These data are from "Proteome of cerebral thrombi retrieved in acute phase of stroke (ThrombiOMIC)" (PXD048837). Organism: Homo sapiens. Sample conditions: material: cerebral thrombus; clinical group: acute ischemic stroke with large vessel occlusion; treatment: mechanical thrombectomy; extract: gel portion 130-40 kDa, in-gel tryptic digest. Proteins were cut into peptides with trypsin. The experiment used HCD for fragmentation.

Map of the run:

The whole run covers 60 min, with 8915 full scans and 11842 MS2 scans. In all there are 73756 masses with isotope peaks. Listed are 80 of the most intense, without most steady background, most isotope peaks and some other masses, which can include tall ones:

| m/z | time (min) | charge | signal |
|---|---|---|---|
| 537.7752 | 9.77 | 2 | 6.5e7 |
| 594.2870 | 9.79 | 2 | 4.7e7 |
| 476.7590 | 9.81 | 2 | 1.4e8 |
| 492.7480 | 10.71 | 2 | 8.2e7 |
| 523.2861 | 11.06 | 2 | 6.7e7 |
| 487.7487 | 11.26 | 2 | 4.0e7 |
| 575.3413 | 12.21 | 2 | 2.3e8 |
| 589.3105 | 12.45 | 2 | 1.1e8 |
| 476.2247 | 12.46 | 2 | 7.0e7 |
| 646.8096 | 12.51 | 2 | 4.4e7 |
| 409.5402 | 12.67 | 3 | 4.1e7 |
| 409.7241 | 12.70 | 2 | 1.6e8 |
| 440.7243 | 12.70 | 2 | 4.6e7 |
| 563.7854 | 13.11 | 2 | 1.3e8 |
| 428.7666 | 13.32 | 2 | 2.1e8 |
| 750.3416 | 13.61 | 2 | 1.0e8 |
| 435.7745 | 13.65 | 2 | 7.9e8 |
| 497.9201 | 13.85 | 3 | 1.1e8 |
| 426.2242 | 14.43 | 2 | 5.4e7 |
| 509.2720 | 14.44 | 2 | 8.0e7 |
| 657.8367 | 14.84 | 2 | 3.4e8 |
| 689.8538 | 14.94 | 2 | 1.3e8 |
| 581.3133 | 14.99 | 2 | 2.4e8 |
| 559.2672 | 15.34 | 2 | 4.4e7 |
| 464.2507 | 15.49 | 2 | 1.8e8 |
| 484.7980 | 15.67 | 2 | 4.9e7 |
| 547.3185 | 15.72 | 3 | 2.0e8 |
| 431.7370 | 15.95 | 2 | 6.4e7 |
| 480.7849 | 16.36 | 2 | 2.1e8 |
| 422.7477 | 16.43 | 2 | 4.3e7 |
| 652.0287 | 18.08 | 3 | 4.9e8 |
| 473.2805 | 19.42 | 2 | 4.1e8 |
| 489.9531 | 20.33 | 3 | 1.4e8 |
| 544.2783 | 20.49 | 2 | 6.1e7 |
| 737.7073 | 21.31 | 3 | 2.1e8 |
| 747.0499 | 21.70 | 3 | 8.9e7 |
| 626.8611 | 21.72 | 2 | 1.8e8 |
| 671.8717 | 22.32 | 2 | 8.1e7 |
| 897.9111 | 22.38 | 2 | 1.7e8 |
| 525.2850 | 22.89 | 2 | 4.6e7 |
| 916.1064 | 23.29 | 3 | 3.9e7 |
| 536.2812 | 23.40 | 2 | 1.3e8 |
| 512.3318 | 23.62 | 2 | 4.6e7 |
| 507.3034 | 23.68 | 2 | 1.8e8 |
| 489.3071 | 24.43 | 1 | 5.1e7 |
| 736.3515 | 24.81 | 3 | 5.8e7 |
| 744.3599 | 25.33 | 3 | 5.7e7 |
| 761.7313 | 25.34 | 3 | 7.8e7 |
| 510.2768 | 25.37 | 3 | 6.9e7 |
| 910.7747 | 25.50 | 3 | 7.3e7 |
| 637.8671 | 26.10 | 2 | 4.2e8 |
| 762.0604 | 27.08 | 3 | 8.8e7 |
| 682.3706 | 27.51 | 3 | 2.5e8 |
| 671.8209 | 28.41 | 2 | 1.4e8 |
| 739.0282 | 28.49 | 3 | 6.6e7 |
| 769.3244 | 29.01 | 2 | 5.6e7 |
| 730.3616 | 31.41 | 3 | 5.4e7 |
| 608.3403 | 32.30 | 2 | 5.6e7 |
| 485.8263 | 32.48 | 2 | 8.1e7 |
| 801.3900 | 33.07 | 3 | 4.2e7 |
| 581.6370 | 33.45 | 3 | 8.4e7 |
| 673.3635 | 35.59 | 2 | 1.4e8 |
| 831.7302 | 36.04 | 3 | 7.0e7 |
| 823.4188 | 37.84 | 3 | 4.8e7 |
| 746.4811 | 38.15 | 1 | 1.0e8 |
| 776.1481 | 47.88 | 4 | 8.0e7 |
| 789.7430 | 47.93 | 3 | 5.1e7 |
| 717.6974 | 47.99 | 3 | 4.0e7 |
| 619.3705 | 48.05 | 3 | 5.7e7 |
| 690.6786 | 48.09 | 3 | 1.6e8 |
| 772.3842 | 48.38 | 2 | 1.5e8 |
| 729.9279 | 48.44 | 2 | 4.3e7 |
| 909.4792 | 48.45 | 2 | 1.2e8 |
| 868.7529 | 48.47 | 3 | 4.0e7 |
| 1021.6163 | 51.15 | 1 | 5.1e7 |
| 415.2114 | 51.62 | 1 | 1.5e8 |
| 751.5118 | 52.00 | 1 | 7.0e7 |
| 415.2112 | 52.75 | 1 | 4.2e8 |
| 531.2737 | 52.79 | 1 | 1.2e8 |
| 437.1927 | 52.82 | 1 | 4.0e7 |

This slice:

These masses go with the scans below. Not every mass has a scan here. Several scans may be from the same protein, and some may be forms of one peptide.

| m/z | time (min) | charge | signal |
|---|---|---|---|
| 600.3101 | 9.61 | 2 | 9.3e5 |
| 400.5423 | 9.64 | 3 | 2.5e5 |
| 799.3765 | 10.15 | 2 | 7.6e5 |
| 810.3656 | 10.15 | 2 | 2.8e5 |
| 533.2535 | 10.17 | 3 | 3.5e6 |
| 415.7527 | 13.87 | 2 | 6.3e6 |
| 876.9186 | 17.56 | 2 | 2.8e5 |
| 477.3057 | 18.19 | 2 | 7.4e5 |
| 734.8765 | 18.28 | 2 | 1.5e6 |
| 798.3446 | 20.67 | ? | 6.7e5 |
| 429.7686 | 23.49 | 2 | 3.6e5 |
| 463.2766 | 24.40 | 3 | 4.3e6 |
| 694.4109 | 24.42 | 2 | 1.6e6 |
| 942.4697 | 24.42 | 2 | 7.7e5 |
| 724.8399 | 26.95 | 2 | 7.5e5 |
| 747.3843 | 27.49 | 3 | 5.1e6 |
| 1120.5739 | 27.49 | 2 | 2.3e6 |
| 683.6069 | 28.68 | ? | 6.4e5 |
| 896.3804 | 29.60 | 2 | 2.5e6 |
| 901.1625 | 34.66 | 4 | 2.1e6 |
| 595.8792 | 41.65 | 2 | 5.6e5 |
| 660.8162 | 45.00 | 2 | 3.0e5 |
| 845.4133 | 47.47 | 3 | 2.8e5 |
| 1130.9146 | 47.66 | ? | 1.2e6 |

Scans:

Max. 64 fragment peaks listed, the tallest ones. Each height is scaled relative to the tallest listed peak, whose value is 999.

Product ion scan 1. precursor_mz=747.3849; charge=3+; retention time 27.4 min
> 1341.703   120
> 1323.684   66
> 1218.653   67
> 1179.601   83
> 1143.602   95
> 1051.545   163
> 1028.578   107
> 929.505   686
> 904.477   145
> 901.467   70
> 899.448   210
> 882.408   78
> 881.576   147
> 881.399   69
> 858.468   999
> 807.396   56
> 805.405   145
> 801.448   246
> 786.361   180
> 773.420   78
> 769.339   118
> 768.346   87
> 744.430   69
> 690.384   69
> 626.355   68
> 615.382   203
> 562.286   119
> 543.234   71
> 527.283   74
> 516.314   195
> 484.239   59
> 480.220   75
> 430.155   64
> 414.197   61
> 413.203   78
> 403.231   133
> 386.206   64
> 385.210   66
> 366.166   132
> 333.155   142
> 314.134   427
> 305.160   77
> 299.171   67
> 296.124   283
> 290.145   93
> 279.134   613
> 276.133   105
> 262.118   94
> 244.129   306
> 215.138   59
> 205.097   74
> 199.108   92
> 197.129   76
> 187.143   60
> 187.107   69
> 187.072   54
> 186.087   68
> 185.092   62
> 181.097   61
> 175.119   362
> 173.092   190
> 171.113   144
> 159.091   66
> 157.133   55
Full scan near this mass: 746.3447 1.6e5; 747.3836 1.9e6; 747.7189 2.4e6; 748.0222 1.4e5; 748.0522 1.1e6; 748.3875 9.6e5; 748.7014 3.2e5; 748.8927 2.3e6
Candidates:
1) TAAINADELPTDVAGGEVLLDR (0.99)
Fragment ions: internal VA (171.113), b2 (173.092), y1 (175.119), internal PT-H2O (181.097), internal NA (186.087), internal AD (187.072), internal PT (199.108), b3 (244.129), y2 (290.145), internal PTD-H2O (296.124), internal AIN (299.171), internal PTD (314.134), y3-NH3 (386.206), y3 (403.231), internal PTDV (413.203), internal INAD (414.197), internal NADE (430.155), internal PTDVA (484.239), y4 (516.314), y5 (615.382), y6 (744.430), b8-H2O (768.346), b8-NH3 (769.339), b8 (786.361), y7 (801.448), y8 (858.468), b9 (899.448), y9 (929.505), y10 (1028.578), y11 (1143.602), y13-H2O (1323.684), y13 (1341.703)

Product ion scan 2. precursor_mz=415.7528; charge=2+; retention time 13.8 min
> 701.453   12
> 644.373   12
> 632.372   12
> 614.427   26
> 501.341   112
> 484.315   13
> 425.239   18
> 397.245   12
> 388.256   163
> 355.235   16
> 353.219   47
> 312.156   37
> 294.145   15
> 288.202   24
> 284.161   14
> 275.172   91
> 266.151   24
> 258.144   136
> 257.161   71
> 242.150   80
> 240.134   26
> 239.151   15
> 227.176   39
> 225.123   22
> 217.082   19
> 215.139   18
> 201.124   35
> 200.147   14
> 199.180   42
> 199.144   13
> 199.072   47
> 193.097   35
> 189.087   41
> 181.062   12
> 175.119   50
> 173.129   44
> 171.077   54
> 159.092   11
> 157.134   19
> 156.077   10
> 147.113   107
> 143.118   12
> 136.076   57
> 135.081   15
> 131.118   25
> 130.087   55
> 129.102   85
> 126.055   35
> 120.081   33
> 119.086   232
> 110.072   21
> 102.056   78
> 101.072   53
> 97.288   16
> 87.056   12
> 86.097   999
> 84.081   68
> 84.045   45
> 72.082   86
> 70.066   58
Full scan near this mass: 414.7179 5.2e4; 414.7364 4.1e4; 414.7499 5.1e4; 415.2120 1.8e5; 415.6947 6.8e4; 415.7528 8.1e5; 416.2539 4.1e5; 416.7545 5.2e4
Candidates:
1) ESLLLQK (0.99)
Fragment ions: E-H2O immonium (84.045), K-NH3 immonium (84.081), L/I immonium (86.097), Q immonium (101.072), a1 (102.056), y1-H2O (129.102), y1-NH3 (130.087), y1 (147.113), internal SL-CO (173.129), a2 (189.087), b2-H2O (199.072), internal LL-CO (199.180), internal SL (201.124), b2 (217.082), internal LL (227.176), internal LQ (242.150), y2-H2O (257.161), y2-NH3 (258.144), y2 (275.172), b3-H2O (312.156), internal LLQ (355.235), y3 (388.256), b4-H2O (425.239), y4-NH3 (484.315), y4 (501.341), y5 (614.427), y6 (701.453)

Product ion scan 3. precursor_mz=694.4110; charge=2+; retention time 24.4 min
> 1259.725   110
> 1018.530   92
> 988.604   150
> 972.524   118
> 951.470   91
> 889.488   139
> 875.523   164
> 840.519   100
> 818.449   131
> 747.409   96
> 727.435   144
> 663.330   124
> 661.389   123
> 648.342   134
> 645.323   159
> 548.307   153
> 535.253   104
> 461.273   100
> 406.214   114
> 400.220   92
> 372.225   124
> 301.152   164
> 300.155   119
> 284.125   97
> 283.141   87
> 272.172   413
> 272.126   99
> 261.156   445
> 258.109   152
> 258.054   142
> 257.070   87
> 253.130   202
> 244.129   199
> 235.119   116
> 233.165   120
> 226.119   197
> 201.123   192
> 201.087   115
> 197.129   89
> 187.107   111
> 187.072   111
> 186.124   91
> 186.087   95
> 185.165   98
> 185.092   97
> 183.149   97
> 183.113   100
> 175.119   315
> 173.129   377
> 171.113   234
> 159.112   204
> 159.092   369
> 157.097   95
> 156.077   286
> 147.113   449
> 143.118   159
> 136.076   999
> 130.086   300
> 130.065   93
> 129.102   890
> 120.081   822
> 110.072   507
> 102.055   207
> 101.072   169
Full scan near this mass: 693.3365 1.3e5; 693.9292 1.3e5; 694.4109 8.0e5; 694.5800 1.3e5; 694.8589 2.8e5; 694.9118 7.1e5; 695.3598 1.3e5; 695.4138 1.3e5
Candidates:
1) KGDVLTLLSSINK (0.99)
Fragment ions: y1-H2O (129.102), y1-NH3 (130.086), y1 (147.113), b2 (186.124), y2-NH3 (244.129), y2 (261.156), internal GDV (272.126), b3-H2O (283.141), b3-NH3 (284.125), b3 (301.152), a4 (372.225), b4 (400.220), y4 (461.273), y5 (548.307), y6 (661.389), b7 (727.435), b8 (840.519), y8 (875.523), y9 (988.604), y12 (1259.725)
Probable co-eluting peptide: IGEAEAAVIEAMGK, charge 2, m/z 694.86; its peaks: b2 (171.113), b3 (300.155), y4 (406.214), y5 (535.253), y6 (648.342), y7 (747.409), y8 (818.449), y9 (889.488), y10 (1018.530)

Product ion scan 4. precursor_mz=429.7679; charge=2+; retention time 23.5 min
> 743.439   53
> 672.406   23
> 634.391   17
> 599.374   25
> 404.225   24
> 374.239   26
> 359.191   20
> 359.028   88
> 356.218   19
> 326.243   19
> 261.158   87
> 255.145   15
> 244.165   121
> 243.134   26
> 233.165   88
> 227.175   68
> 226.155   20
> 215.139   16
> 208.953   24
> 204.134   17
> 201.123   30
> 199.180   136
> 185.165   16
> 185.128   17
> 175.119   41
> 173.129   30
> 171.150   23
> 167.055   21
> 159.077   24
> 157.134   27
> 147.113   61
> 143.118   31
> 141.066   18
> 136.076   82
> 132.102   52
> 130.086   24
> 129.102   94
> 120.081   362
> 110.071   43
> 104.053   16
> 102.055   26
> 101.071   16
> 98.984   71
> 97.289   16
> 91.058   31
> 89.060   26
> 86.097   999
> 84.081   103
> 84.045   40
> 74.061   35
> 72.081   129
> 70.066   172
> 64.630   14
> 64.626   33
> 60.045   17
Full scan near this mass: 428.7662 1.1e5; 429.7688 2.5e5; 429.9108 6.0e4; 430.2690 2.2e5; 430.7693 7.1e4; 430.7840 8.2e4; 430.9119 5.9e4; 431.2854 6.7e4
Candidates: not identified

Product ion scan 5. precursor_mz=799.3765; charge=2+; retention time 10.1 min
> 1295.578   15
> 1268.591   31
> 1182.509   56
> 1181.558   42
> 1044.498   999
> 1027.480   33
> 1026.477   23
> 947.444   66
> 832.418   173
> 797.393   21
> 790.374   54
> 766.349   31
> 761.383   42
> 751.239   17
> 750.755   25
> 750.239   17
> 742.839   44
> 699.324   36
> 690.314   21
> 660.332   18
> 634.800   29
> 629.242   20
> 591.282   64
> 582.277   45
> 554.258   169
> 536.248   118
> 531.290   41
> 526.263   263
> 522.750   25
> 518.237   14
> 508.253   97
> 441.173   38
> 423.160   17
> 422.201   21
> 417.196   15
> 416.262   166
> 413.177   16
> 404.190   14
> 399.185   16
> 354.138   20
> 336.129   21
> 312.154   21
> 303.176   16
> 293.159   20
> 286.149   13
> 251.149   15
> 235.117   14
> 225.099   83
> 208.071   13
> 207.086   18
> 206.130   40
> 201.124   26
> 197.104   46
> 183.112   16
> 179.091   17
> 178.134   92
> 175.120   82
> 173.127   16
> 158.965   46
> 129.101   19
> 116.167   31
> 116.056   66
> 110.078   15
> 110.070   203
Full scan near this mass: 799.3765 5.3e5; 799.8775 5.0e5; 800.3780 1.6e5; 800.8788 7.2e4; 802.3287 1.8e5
Candidates:
1) LSESHPDATEDLQR (0.99)
Fragment ions: H immonium (110.070), a2 (173.127), y1 (175.120), b2-H2O (183.112), internal SH-CO (197.104), b2 (201.124), internal SH-H2O (207.086), internal SH (225.099), y2-NH3 (286.149), y2 (303.176), b3-H2O (312.154), b4-H2O (399.185), y3 (416.262), b4 (417.196), internal SESH (441.173), y9^2+ (522.750), a5 (526.263), y4 (531.290), b5-H2O (536.248), b5 (554.258), y10-H2O^2+ (582.277), y10^2+ (591.282), internal PDATED (629.242), y11^2+ (634.800), y5 (660.332), y12-H2O^2+ (690.314), y12^2+ (699.324), y13^2+ (742.839), y6 (761.383), precursor-H2O^2+ (790.374), y7 (832.418), y8 (947.444), y9-NH3 (1027.480), y9 (1044.498), y10 (1181.558), y11 (1268.591), b12 (1295.578)

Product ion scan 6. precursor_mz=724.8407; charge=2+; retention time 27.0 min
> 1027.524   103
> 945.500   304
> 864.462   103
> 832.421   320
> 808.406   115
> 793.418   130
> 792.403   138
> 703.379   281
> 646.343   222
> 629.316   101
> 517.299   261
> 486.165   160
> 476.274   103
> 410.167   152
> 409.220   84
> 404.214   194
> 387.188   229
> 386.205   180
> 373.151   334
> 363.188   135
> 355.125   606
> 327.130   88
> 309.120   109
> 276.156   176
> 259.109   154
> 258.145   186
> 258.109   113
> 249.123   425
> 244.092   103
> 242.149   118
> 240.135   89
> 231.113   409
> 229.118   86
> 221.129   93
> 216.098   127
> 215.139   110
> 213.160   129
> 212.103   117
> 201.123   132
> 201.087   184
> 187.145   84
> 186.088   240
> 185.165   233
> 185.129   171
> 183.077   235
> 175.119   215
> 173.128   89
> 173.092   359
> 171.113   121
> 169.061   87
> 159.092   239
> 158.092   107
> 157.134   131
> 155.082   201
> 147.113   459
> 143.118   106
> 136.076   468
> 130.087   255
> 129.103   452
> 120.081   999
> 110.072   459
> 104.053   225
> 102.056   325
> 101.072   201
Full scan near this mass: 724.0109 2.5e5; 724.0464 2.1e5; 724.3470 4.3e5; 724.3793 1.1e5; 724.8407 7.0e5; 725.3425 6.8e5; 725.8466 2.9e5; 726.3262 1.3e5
Candidates:
1) EAGDMLEWIQEK (0.99)
Fragment ions: Q immonium (101.072), a1 (102.056), M immonium (104.053), y1-H2O (129.103), y1-NH3 (130.087), y1 (147.113), W immonium (159.092), a2 (173.092), b2-H2O (183.077), b2 (201.087), internal AGD (244.092), b3 (258.109), y2-H2O (258.145), y2 (276.156), b4-H2O (355.125), y3-H2O (386.205), y3-NH3 (387.188), y3 (404.214), b5-H2O (486.165), y4 (517.299), y5 (703.379), y6 (832.421), y7 (945.500)

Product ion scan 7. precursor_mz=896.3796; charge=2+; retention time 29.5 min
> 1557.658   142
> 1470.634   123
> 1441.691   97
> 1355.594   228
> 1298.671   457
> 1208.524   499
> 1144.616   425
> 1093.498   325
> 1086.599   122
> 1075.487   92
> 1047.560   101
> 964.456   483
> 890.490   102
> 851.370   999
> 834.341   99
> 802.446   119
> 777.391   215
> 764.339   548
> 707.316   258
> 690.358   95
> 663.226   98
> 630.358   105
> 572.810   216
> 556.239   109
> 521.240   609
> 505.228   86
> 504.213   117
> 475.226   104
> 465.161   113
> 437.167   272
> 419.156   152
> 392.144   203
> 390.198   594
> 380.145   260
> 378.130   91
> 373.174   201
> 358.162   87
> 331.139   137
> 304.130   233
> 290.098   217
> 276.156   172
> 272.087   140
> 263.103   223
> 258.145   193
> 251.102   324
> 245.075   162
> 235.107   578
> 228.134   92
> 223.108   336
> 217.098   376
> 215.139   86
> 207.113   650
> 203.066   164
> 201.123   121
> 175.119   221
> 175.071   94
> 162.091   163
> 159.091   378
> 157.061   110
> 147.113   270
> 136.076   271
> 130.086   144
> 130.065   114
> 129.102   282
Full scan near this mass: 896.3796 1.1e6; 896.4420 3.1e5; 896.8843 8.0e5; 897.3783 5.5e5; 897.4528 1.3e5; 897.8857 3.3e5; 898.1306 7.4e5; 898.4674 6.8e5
Candidates:
1) FSSDFDELSGWMNEK (0.99)
Fragment ions: y1-H2O (129.102), y1-NH3 (130.086), y1 (147.113), internal SS-H2O (157.061), W immonium (159.091), internal SS (175.071), internal LS (201.123), internal SD (203.066), a2 (207.113), b2-H2O (217.098), b2 (235.107), internal DE (245.075), y2-H2O (258.145), internal DF (263.103), internal SSD-H2O (272.087), y2 (276.156), internal SSD (290.098), b3-H2O (304.130), internal SGW (331.139), internal DEL (358.162), y3-NH3 (373.174), internal DFD (378.130), y3 (390.198), internal FDE (392.144), b4-H2O (419.156), b4 (437.167), internal SDFD (465.161), y4-NH3 (504.213), internal FDEL (505.228), y4 (521.240), y5 (707.316), y6 (764.339), y7-NH3 (834.341), y7 (851.370), y8 (964.456), y9-H2O (1075.487), y9 (1093.498), y10 (1208.524), y11 (1355.594), y13 (1557.658)

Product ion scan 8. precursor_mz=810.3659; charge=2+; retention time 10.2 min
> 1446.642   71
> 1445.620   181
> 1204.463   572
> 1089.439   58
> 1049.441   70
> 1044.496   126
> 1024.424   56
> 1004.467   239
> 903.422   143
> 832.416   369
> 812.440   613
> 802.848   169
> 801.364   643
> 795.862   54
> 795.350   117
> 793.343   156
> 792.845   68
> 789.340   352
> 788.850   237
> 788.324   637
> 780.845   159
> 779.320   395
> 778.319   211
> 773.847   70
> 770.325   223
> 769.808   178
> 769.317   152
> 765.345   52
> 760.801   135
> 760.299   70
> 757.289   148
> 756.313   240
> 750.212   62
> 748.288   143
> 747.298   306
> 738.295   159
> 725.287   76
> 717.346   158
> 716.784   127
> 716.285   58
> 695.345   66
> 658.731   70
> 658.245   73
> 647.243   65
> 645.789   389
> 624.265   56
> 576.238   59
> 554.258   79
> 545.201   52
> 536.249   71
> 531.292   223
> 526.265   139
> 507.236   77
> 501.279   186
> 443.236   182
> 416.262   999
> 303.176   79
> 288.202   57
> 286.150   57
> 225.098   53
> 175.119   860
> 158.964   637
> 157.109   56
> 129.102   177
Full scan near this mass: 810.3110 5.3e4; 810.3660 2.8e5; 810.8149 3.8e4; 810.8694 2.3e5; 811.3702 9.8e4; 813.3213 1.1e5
Candidates:
1) LSESHPDATEDLQR and a sodium ion in place of a proton (+21.982 Da), position not fixed by the fragments (0.40)
Fragment ions: y1-H2O (157.109), y1 (175.119), y2-NH3 (286.150), y2 (303.176), y3 (416.262), y4 (531.292), b5 (576.238), b7 (788.324), precursor-H2O^2+ (801.364), y7 (832.416), y9 (1044.496), b10 (1089.439), b11 (1204.463), b13 (1445.620)

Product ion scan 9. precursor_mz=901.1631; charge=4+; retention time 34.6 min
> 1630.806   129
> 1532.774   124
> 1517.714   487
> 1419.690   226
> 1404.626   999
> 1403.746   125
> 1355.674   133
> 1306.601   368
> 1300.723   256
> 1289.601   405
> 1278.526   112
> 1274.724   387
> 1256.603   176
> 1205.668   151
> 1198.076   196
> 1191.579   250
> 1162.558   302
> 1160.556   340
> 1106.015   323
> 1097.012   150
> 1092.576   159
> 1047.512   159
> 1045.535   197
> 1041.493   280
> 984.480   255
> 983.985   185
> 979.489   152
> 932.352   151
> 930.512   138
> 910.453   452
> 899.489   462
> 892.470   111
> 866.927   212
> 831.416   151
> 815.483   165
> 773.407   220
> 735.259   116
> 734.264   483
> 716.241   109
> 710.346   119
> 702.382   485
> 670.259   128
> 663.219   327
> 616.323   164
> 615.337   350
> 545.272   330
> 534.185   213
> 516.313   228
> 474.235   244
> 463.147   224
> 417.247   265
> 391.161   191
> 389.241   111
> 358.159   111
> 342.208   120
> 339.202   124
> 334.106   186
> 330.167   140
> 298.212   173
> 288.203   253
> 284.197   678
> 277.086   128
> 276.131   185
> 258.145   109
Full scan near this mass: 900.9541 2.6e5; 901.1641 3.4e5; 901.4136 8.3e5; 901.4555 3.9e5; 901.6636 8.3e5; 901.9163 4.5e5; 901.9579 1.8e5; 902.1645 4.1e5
Candidates:
1) ADM(ox)EAEAPTFQALEDFSAELIDSGHHASPEIEK (0.99)
Fragment ions: y2-H2O (258.145), internal M(ox)E (277.086), b3 (334.106), internal LED (358.159), y3 (389.241), b4 (463.147), internal PTFQ (474.235), b5 (534.185), internal PTFQA (545.272), y5 (615.337), b6 (663.219), y13^2+ (710.346), b7 (734.264), y7 (773.407), y15^2+ (831.416), y16^2+ (866.927), y8-H2O (892.470), y8 (910.453), b9 (932.352), y18^2+ (983.985), y18^2+ 13C (984.480), y19^2+ (1041.493), y9 (1047.512), y20-H2O^2+ (1097.012), y20^2+ (1106.015), y21^2+ (1162.558), y11 (1191.579), y22^2+ (1198.076), b12 (1278.526), y12-NH3 (1289.601), y12 (1306.601), y13 (1419.690), y14 (1532.774)
Probable co-eluting peptide: AVLLDEDDDLWVELR, charge 2, m/z 900.95; its peaks: b3 (284.197), y2 (288.203), y3 (417.247), y4 (516.313), y8 (1045.535), y9 (1160.556), y11 (1404.626), y12 (1517.714), y13 (1630.806)

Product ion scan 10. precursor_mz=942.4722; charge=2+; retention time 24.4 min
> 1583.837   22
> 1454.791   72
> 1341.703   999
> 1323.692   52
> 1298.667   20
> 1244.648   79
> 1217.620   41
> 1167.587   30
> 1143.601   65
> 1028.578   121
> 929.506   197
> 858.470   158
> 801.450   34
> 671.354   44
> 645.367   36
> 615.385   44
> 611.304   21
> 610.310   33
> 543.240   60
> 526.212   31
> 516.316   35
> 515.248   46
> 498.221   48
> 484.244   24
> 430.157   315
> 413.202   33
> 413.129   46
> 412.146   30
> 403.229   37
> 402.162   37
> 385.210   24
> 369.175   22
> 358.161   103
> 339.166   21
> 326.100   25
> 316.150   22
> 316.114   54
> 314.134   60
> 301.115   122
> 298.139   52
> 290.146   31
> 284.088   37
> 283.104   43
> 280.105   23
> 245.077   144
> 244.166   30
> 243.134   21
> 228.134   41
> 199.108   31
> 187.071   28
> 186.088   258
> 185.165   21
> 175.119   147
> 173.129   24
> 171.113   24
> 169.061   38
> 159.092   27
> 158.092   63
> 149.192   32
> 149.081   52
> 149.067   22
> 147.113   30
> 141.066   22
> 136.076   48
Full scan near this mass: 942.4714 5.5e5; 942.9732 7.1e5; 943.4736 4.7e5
Compared with scan 1, this peptide measures about 356.20 Da lighter. Shared peaks include scan 1's y4, y5, y7, y8, y9, y10, y11 and y13. Moved by the same mass: that scan's b8 to 430.157 (b4 here), b9 to 543.240 (b5 here).
Candidates:
1) NADELPTDVAGGEVLLDR (0.99)
Fragment ions: a2 (158.092), b2-NH3 (169.061), internal VA (171.113), y1 (175.119), b2 (186.088), internal AD (187.071), internal PT (199.108), internal VAG (228.134), internal EL (243.134), internal DE (245.077), b3-H2O (283.104), b3-NH3 (284.088), y2 (290.146), internal TDV-H2O (298.139), b3 (301.115), internal PTD (314.134), internal ADE (316.114), internal TDV (316.150), internal DEL (358.161), a4 (402.162), y3 (403.229), b4-H2O (412.146), b4-NH3 (413.129), internal PTDV (413.202), b4 (430.157), internal PTDVA (484.244), a5 (515.248), y4 (516.316), b5-NH3 (526.212), b5 (543.240), y5 (615.385), y13^2+ (671.354), y7 (801.450), y8 (858.470), y9 (929.506), y10 (1028.578), y11 (1143.601), y12 (1244.648), y13-H2O (1323.692), y13 (1341.703), y14 (1454.791), y15 (1583.837)

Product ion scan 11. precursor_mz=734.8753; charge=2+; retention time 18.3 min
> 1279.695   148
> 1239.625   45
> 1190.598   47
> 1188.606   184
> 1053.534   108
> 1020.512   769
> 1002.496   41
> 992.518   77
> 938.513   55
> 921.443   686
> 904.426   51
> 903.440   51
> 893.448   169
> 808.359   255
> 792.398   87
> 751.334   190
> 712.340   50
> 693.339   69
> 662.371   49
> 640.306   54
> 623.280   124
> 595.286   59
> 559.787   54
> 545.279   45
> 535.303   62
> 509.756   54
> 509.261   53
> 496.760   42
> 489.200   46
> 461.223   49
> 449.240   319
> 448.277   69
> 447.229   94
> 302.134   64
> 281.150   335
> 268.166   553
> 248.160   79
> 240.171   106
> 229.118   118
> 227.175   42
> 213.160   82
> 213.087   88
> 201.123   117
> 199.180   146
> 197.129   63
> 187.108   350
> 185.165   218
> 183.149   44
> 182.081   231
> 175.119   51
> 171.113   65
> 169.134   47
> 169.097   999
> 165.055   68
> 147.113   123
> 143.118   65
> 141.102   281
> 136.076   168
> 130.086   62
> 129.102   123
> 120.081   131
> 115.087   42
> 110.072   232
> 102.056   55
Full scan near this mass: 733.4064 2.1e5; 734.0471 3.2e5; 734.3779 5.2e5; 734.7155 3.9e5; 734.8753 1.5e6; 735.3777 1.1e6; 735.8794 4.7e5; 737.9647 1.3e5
Candidates:
1) VEAADHQGIVPAVY (0.99)
Fragment ions: E immonium (102.056), H immonium (110.072), Y immonium (136.076), internal PA-CO (141.102), internal GI-CO (143.118), internal PA (169.097), internal VP-CO (169.134), internal GI (171.113), y1 (182.081), internal IV-CO (185.165), internal VP (197.129), a2 (201.123), internal IV (213.160), b2 (229.118), internal VPA (268.166), y2 (281.150), y4 (449.240), b9^2+ (461.223), a6 (595.286), b6 (623.280), b7 (751.334), b8 (808.359), a9 (893.448), b9-H2O (903.440), b9 (921.443), a10 (992.518), b10-H2O (1002.496), b10 (1020.512), b12 (1188.606)

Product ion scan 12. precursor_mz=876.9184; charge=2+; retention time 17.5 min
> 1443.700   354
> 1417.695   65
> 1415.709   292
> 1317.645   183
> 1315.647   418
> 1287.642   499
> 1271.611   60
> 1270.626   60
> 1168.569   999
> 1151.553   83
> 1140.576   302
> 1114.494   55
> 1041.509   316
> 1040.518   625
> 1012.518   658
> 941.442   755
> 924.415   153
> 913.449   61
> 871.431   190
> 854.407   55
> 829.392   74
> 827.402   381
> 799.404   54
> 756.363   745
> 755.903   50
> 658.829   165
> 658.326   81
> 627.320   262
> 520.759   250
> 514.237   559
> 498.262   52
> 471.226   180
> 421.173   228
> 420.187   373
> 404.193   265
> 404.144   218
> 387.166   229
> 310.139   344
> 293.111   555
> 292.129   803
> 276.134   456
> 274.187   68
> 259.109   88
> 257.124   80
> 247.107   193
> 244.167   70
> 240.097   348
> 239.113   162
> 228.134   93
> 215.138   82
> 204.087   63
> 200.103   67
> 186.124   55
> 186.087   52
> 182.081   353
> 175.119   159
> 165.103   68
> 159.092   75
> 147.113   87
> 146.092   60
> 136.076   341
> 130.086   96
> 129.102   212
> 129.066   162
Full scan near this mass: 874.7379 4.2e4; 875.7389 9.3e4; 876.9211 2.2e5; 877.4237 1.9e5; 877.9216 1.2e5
Candidates:
1) RQNDLEANVQFQQY (0.99)
Fragment ions: Y immonium (136.076), y1 (182.081), internal AN (186.087), internal VQ (228.134), internal QQ (257.124), internal QF (276.134), y2-H2O (292.129), y2-NH3 (293.111), y2 (310.139), internal QFQ (404.193), y3-H2O (420.187), y3-NH3 (421.173), b8^2+ (471.226), b4 (514.237), b9^2+ (520.759), b5 (627.320), b11^2+ (658.326), b6 (756.363), a7 (799.404), b7 (827.402), a8 (913.449), b8-NH3 (924.415), b8 (941.442), a9 (1012.518), b9 (1040.518), a10 (1140.576), b10-NH3 (1151.553), b10 (1168.569), a11 (1287.642), b11 (1315.647), a12 (1415.709), b12 (1443.700)

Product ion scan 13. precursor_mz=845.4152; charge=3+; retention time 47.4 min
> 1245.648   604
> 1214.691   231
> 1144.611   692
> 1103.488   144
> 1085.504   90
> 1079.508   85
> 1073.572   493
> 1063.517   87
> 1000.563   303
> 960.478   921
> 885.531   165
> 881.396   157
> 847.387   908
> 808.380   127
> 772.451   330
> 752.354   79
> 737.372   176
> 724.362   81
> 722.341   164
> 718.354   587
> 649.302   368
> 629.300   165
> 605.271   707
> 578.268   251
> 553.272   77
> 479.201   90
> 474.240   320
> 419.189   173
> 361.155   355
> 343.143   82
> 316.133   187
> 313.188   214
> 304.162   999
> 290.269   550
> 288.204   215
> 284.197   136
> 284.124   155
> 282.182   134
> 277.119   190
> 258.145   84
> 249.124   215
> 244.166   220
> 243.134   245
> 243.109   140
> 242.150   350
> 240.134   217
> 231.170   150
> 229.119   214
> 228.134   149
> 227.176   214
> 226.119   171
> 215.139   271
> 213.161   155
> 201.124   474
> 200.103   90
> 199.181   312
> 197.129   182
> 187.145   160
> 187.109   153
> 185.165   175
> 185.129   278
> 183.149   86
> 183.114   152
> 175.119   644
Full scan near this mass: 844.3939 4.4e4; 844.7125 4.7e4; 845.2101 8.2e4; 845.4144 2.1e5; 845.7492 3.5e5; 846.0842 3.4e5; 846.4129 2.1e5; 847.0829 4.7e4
Candidates:
1) EKM(ox)EILDNNWTALLELWDER (0.99)
Fragment ions: y1 (175.119), internal AL (185.129), internal IL-CO (199.181), internal LD-CO (201.124), internal EI-CO (215.139), internal IL (227.176), internal LD (229.119), b2-H2O (240.134), internal EI (243.134), b2 (258.145), y2 (304.162), y3 (419.189), y4 (605.271), b5-H2O (629.300), y5 (718.354), b12-H2O^2+ (722.341), y6 (847.387), y7 (960.478), y8 (1073.572), b9-H2O (1085.504), y9 (1144.611), y10 (1245.648)

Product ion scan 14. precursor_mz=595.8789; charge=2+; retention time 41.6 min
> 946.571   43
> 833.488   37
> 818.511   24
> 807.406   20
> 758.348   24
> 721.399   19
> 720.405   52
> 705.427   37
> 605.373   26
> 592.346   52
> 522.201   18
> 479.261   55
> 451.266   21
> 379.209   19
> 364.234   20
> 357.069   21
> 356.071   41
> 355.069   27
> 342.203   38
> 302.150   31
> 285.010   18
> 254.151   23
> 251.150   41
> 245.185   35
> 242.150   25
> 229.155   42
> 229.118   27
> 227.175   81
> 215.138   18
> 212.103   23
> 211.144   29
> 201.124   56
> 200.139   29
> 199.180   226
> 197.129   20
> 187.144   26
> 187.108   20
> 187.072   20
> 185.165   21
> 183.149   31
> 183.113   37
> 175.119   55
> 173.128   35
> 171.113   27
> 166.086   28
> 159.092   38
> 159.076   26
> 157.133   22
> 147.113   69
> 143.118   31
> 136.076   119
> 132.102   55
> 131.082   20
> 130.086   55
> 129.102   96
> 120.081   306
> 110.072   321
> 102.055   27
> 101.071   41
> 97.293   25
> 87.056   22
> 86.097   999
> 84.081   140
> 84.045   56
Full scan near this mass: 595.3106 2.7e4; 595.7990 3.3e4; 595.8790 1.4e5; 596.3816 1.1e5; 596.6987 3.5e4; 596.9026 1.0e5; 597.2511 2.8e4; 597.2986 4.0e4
Candidates:
1) LLDLLHLQLI (0.65)
Fragment ions: Q-NH3 immonium (84.045), L/I immonium (86.097), Q immonium (101.071), H immonium (110.072), y1 (132.102), a2 (199.180), internal LD-CO (201.124), b2 (227.175), internal LD (229.118), internal LQ (242.150), y2 (245.185), internal LH (251.150), b3 (342.203), internal LLH (364.234), internal HLQ (379.209), internal DLLH (479.261), b6 (705.427), b7 (818.511), b8 (946.571)

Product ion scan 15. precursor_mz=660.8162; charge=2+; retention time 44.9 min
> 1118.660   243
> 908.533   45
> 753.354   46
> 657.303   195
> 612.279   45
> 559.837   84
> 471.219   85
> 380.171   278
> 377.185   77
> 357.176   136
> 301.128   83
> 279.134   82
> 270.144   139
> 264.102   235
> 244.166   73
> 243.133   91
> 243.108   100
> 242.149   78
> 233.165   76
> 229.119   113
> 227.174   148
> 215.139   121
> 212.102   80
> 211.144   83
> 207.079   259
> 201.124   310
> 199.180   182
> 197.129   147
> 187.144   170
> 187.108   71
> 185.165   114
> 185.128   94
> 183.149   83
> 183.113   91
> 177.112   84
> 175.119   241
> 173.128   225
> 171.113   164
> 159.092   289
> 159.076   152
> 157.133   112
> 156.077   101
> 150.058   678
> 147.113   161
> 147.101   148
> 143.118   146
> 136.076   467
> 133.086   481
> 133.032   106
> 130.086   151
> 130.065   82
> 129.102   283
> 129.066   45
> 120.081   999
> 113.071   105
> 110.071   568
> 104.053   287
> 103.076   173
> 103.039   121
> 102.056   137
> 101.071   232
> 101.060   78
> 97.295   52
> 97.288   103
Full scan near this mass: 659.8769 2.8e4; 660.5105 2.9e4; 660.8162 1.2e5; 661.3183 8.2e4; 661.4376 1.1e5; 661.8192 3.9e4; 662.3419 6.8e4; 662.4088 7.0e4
Candidates:
1) DLQNWISSIGGM (0.99)
Fragment ions: Q immonium (101.071), M immonium (104.053), y1 (150.058), W immonium (159.092), a2 (201.124), y2 (207.079), b2 (229.119), y3 (264.102), b3 (357.176), y4 (377.185), b4 (471.219), b5 (657.303), b6-NH3 (753.354)

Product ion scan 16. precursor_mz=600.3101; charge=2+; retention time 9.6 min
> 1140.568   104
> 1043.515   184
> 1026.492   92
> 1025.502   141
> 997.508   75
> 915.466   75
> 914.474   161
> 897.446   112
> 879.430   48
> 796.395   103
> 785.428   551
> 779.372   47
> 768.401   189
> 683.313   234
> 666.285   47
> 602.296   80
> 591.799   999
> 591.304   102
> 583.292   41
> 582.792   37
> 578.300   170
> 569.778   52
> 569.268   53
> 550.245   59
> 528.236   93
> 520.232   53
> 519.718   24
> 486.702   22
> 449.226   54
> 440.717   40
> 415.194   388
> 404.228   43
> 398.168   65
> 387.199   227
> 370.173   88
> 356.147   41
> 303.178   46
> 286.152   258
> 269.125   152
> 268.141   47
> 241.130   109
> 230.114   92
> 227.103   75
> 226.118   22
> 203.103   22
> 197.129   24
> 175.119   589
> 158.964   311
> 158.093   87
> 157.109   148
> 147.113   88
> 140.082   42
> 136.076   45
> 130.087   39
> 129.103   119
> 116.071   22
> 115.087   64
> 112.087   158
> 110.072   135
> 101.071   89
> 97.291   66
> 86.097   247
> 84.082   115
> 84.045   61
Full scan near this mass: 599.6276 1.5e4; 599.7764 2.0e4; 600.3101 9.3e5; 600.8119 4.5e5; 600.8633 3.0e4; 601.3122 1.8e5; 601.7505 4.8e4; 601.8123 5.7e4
Candidates:
1) REEPGNITQR (0.99)
Fragment ions: E-H2O immonium (84.045), L/I immonium (86.097), Q immonium (101.071), R-NH3 immonium (112.087), y1-H2O (157.109), y1-NH3 (158.093), y1 (175.119), internal EP (227.103), internal TQ (230.114), b2-H2O (268.141), b2-NH3 (269.125), b2 (286.152), y2 (303.178), internal EEP (356.147), a3 (387.199), b3-NH3 (398.168), y3 (404.228), b3 (415.194), b8-NH3^2+ (440.717), b8^2+ (449.226), b5 (569.268), precursor-H2O^2+ (591.304), precursor-NH3^2+ (591.799), b6-NH3 (666.285), b6 (683.313), y7-NH3 (768.401), b7-NH3 (779.372), y7 (785.428), b7 (796.395), b8-H2O (879.430), b8 (897.446), y8 (914.474), a9 (997.508), b9 (1025.502), y9-NH3 (1026.492), y9 (1043.515)

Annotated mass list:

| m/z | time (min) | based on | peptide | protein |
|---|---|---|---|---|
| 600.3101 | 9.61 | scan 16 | REEPGNITQR | SPTA1 |
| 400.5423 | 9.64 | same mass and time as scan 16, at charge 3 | REEPGNITQR | SPTA1 |
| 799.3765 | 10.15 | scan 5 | LSESHPDATEDLQR | SPTA1 |
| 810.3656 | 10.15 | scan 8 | LSESHPDATEDLQR with a sodium ion in place of a proton (+21.982 Da); the site is not settled (only a guess) | SPTA1, if the peptide is right |
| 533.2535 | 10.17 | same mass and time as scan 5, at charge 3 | LSESHPDATEDLQR | SPTA1 |
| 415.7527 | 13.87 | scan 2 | ESLLLQK | SPTA1 |
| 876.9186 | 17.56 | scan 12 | RQNDLEANVQFQQY | SPTA1 |
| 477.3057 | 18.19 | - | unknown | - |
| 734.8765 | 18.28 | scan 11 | VEAADHQGIVPAVY | SPTA1 |
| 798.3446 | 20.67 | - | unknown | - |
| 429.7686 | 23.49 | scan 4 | unknown | - |
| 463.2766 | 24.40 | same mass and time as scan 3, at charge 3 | KGDVLTLLSSINK | SPTA1 |
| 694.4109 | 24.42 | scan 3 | KGDVLTLLSSINK | SPTA1 |
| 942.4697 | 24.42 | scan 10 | NADELPTDVAGGEVLLDR | SPTA1 |
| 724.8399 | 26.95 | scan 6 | EAGDMLEWIQEK | SPTA1 |
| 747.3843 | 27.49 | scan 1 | TAAINADELPTDVAGGEVLLDR | SPTA1 |
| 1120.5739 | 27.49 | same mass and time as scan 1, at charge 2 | TAAINADELPTDVAGGEVLLDR | SPTA1 |
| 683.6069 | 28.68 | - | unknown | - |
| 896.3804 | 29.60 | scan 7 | FSSDFDELSGWMNEK | SPTA1 |
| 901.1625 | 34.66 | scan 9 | ADM(ox)EAEAPTFQALEDFSAELIDSGHHASPEIEK | SPTA1 |
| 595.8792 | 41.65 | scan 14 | LLDLLHLQLI (uncertain) | SPTA1, if the peptide is right |
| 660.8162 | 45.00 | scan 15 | DLQNWISSIGGM | SPTA1 |
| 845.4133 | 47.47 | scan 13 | EKM(ox)EILDNNWTALLELWDER | SPTA1 |
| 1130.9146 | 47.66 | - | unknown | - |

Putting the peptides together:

- Scans 1, 2, 3, 5, 6, 7, 9, 10, 11, 12, 13, 15 and 16: 13 peptides of Spectrin alpha chain, erythrocytic 1 (SPTA1, P02549). These scans cover residues 375-411, 449-468, 580-586, 891-904, 1000-1012, 1017-1030, 1047-1056, 1090-1101, 1249-1262, 1300-1311 and 1336-1368 of its 2419 residues. Scans 8 and 14 may belong here too.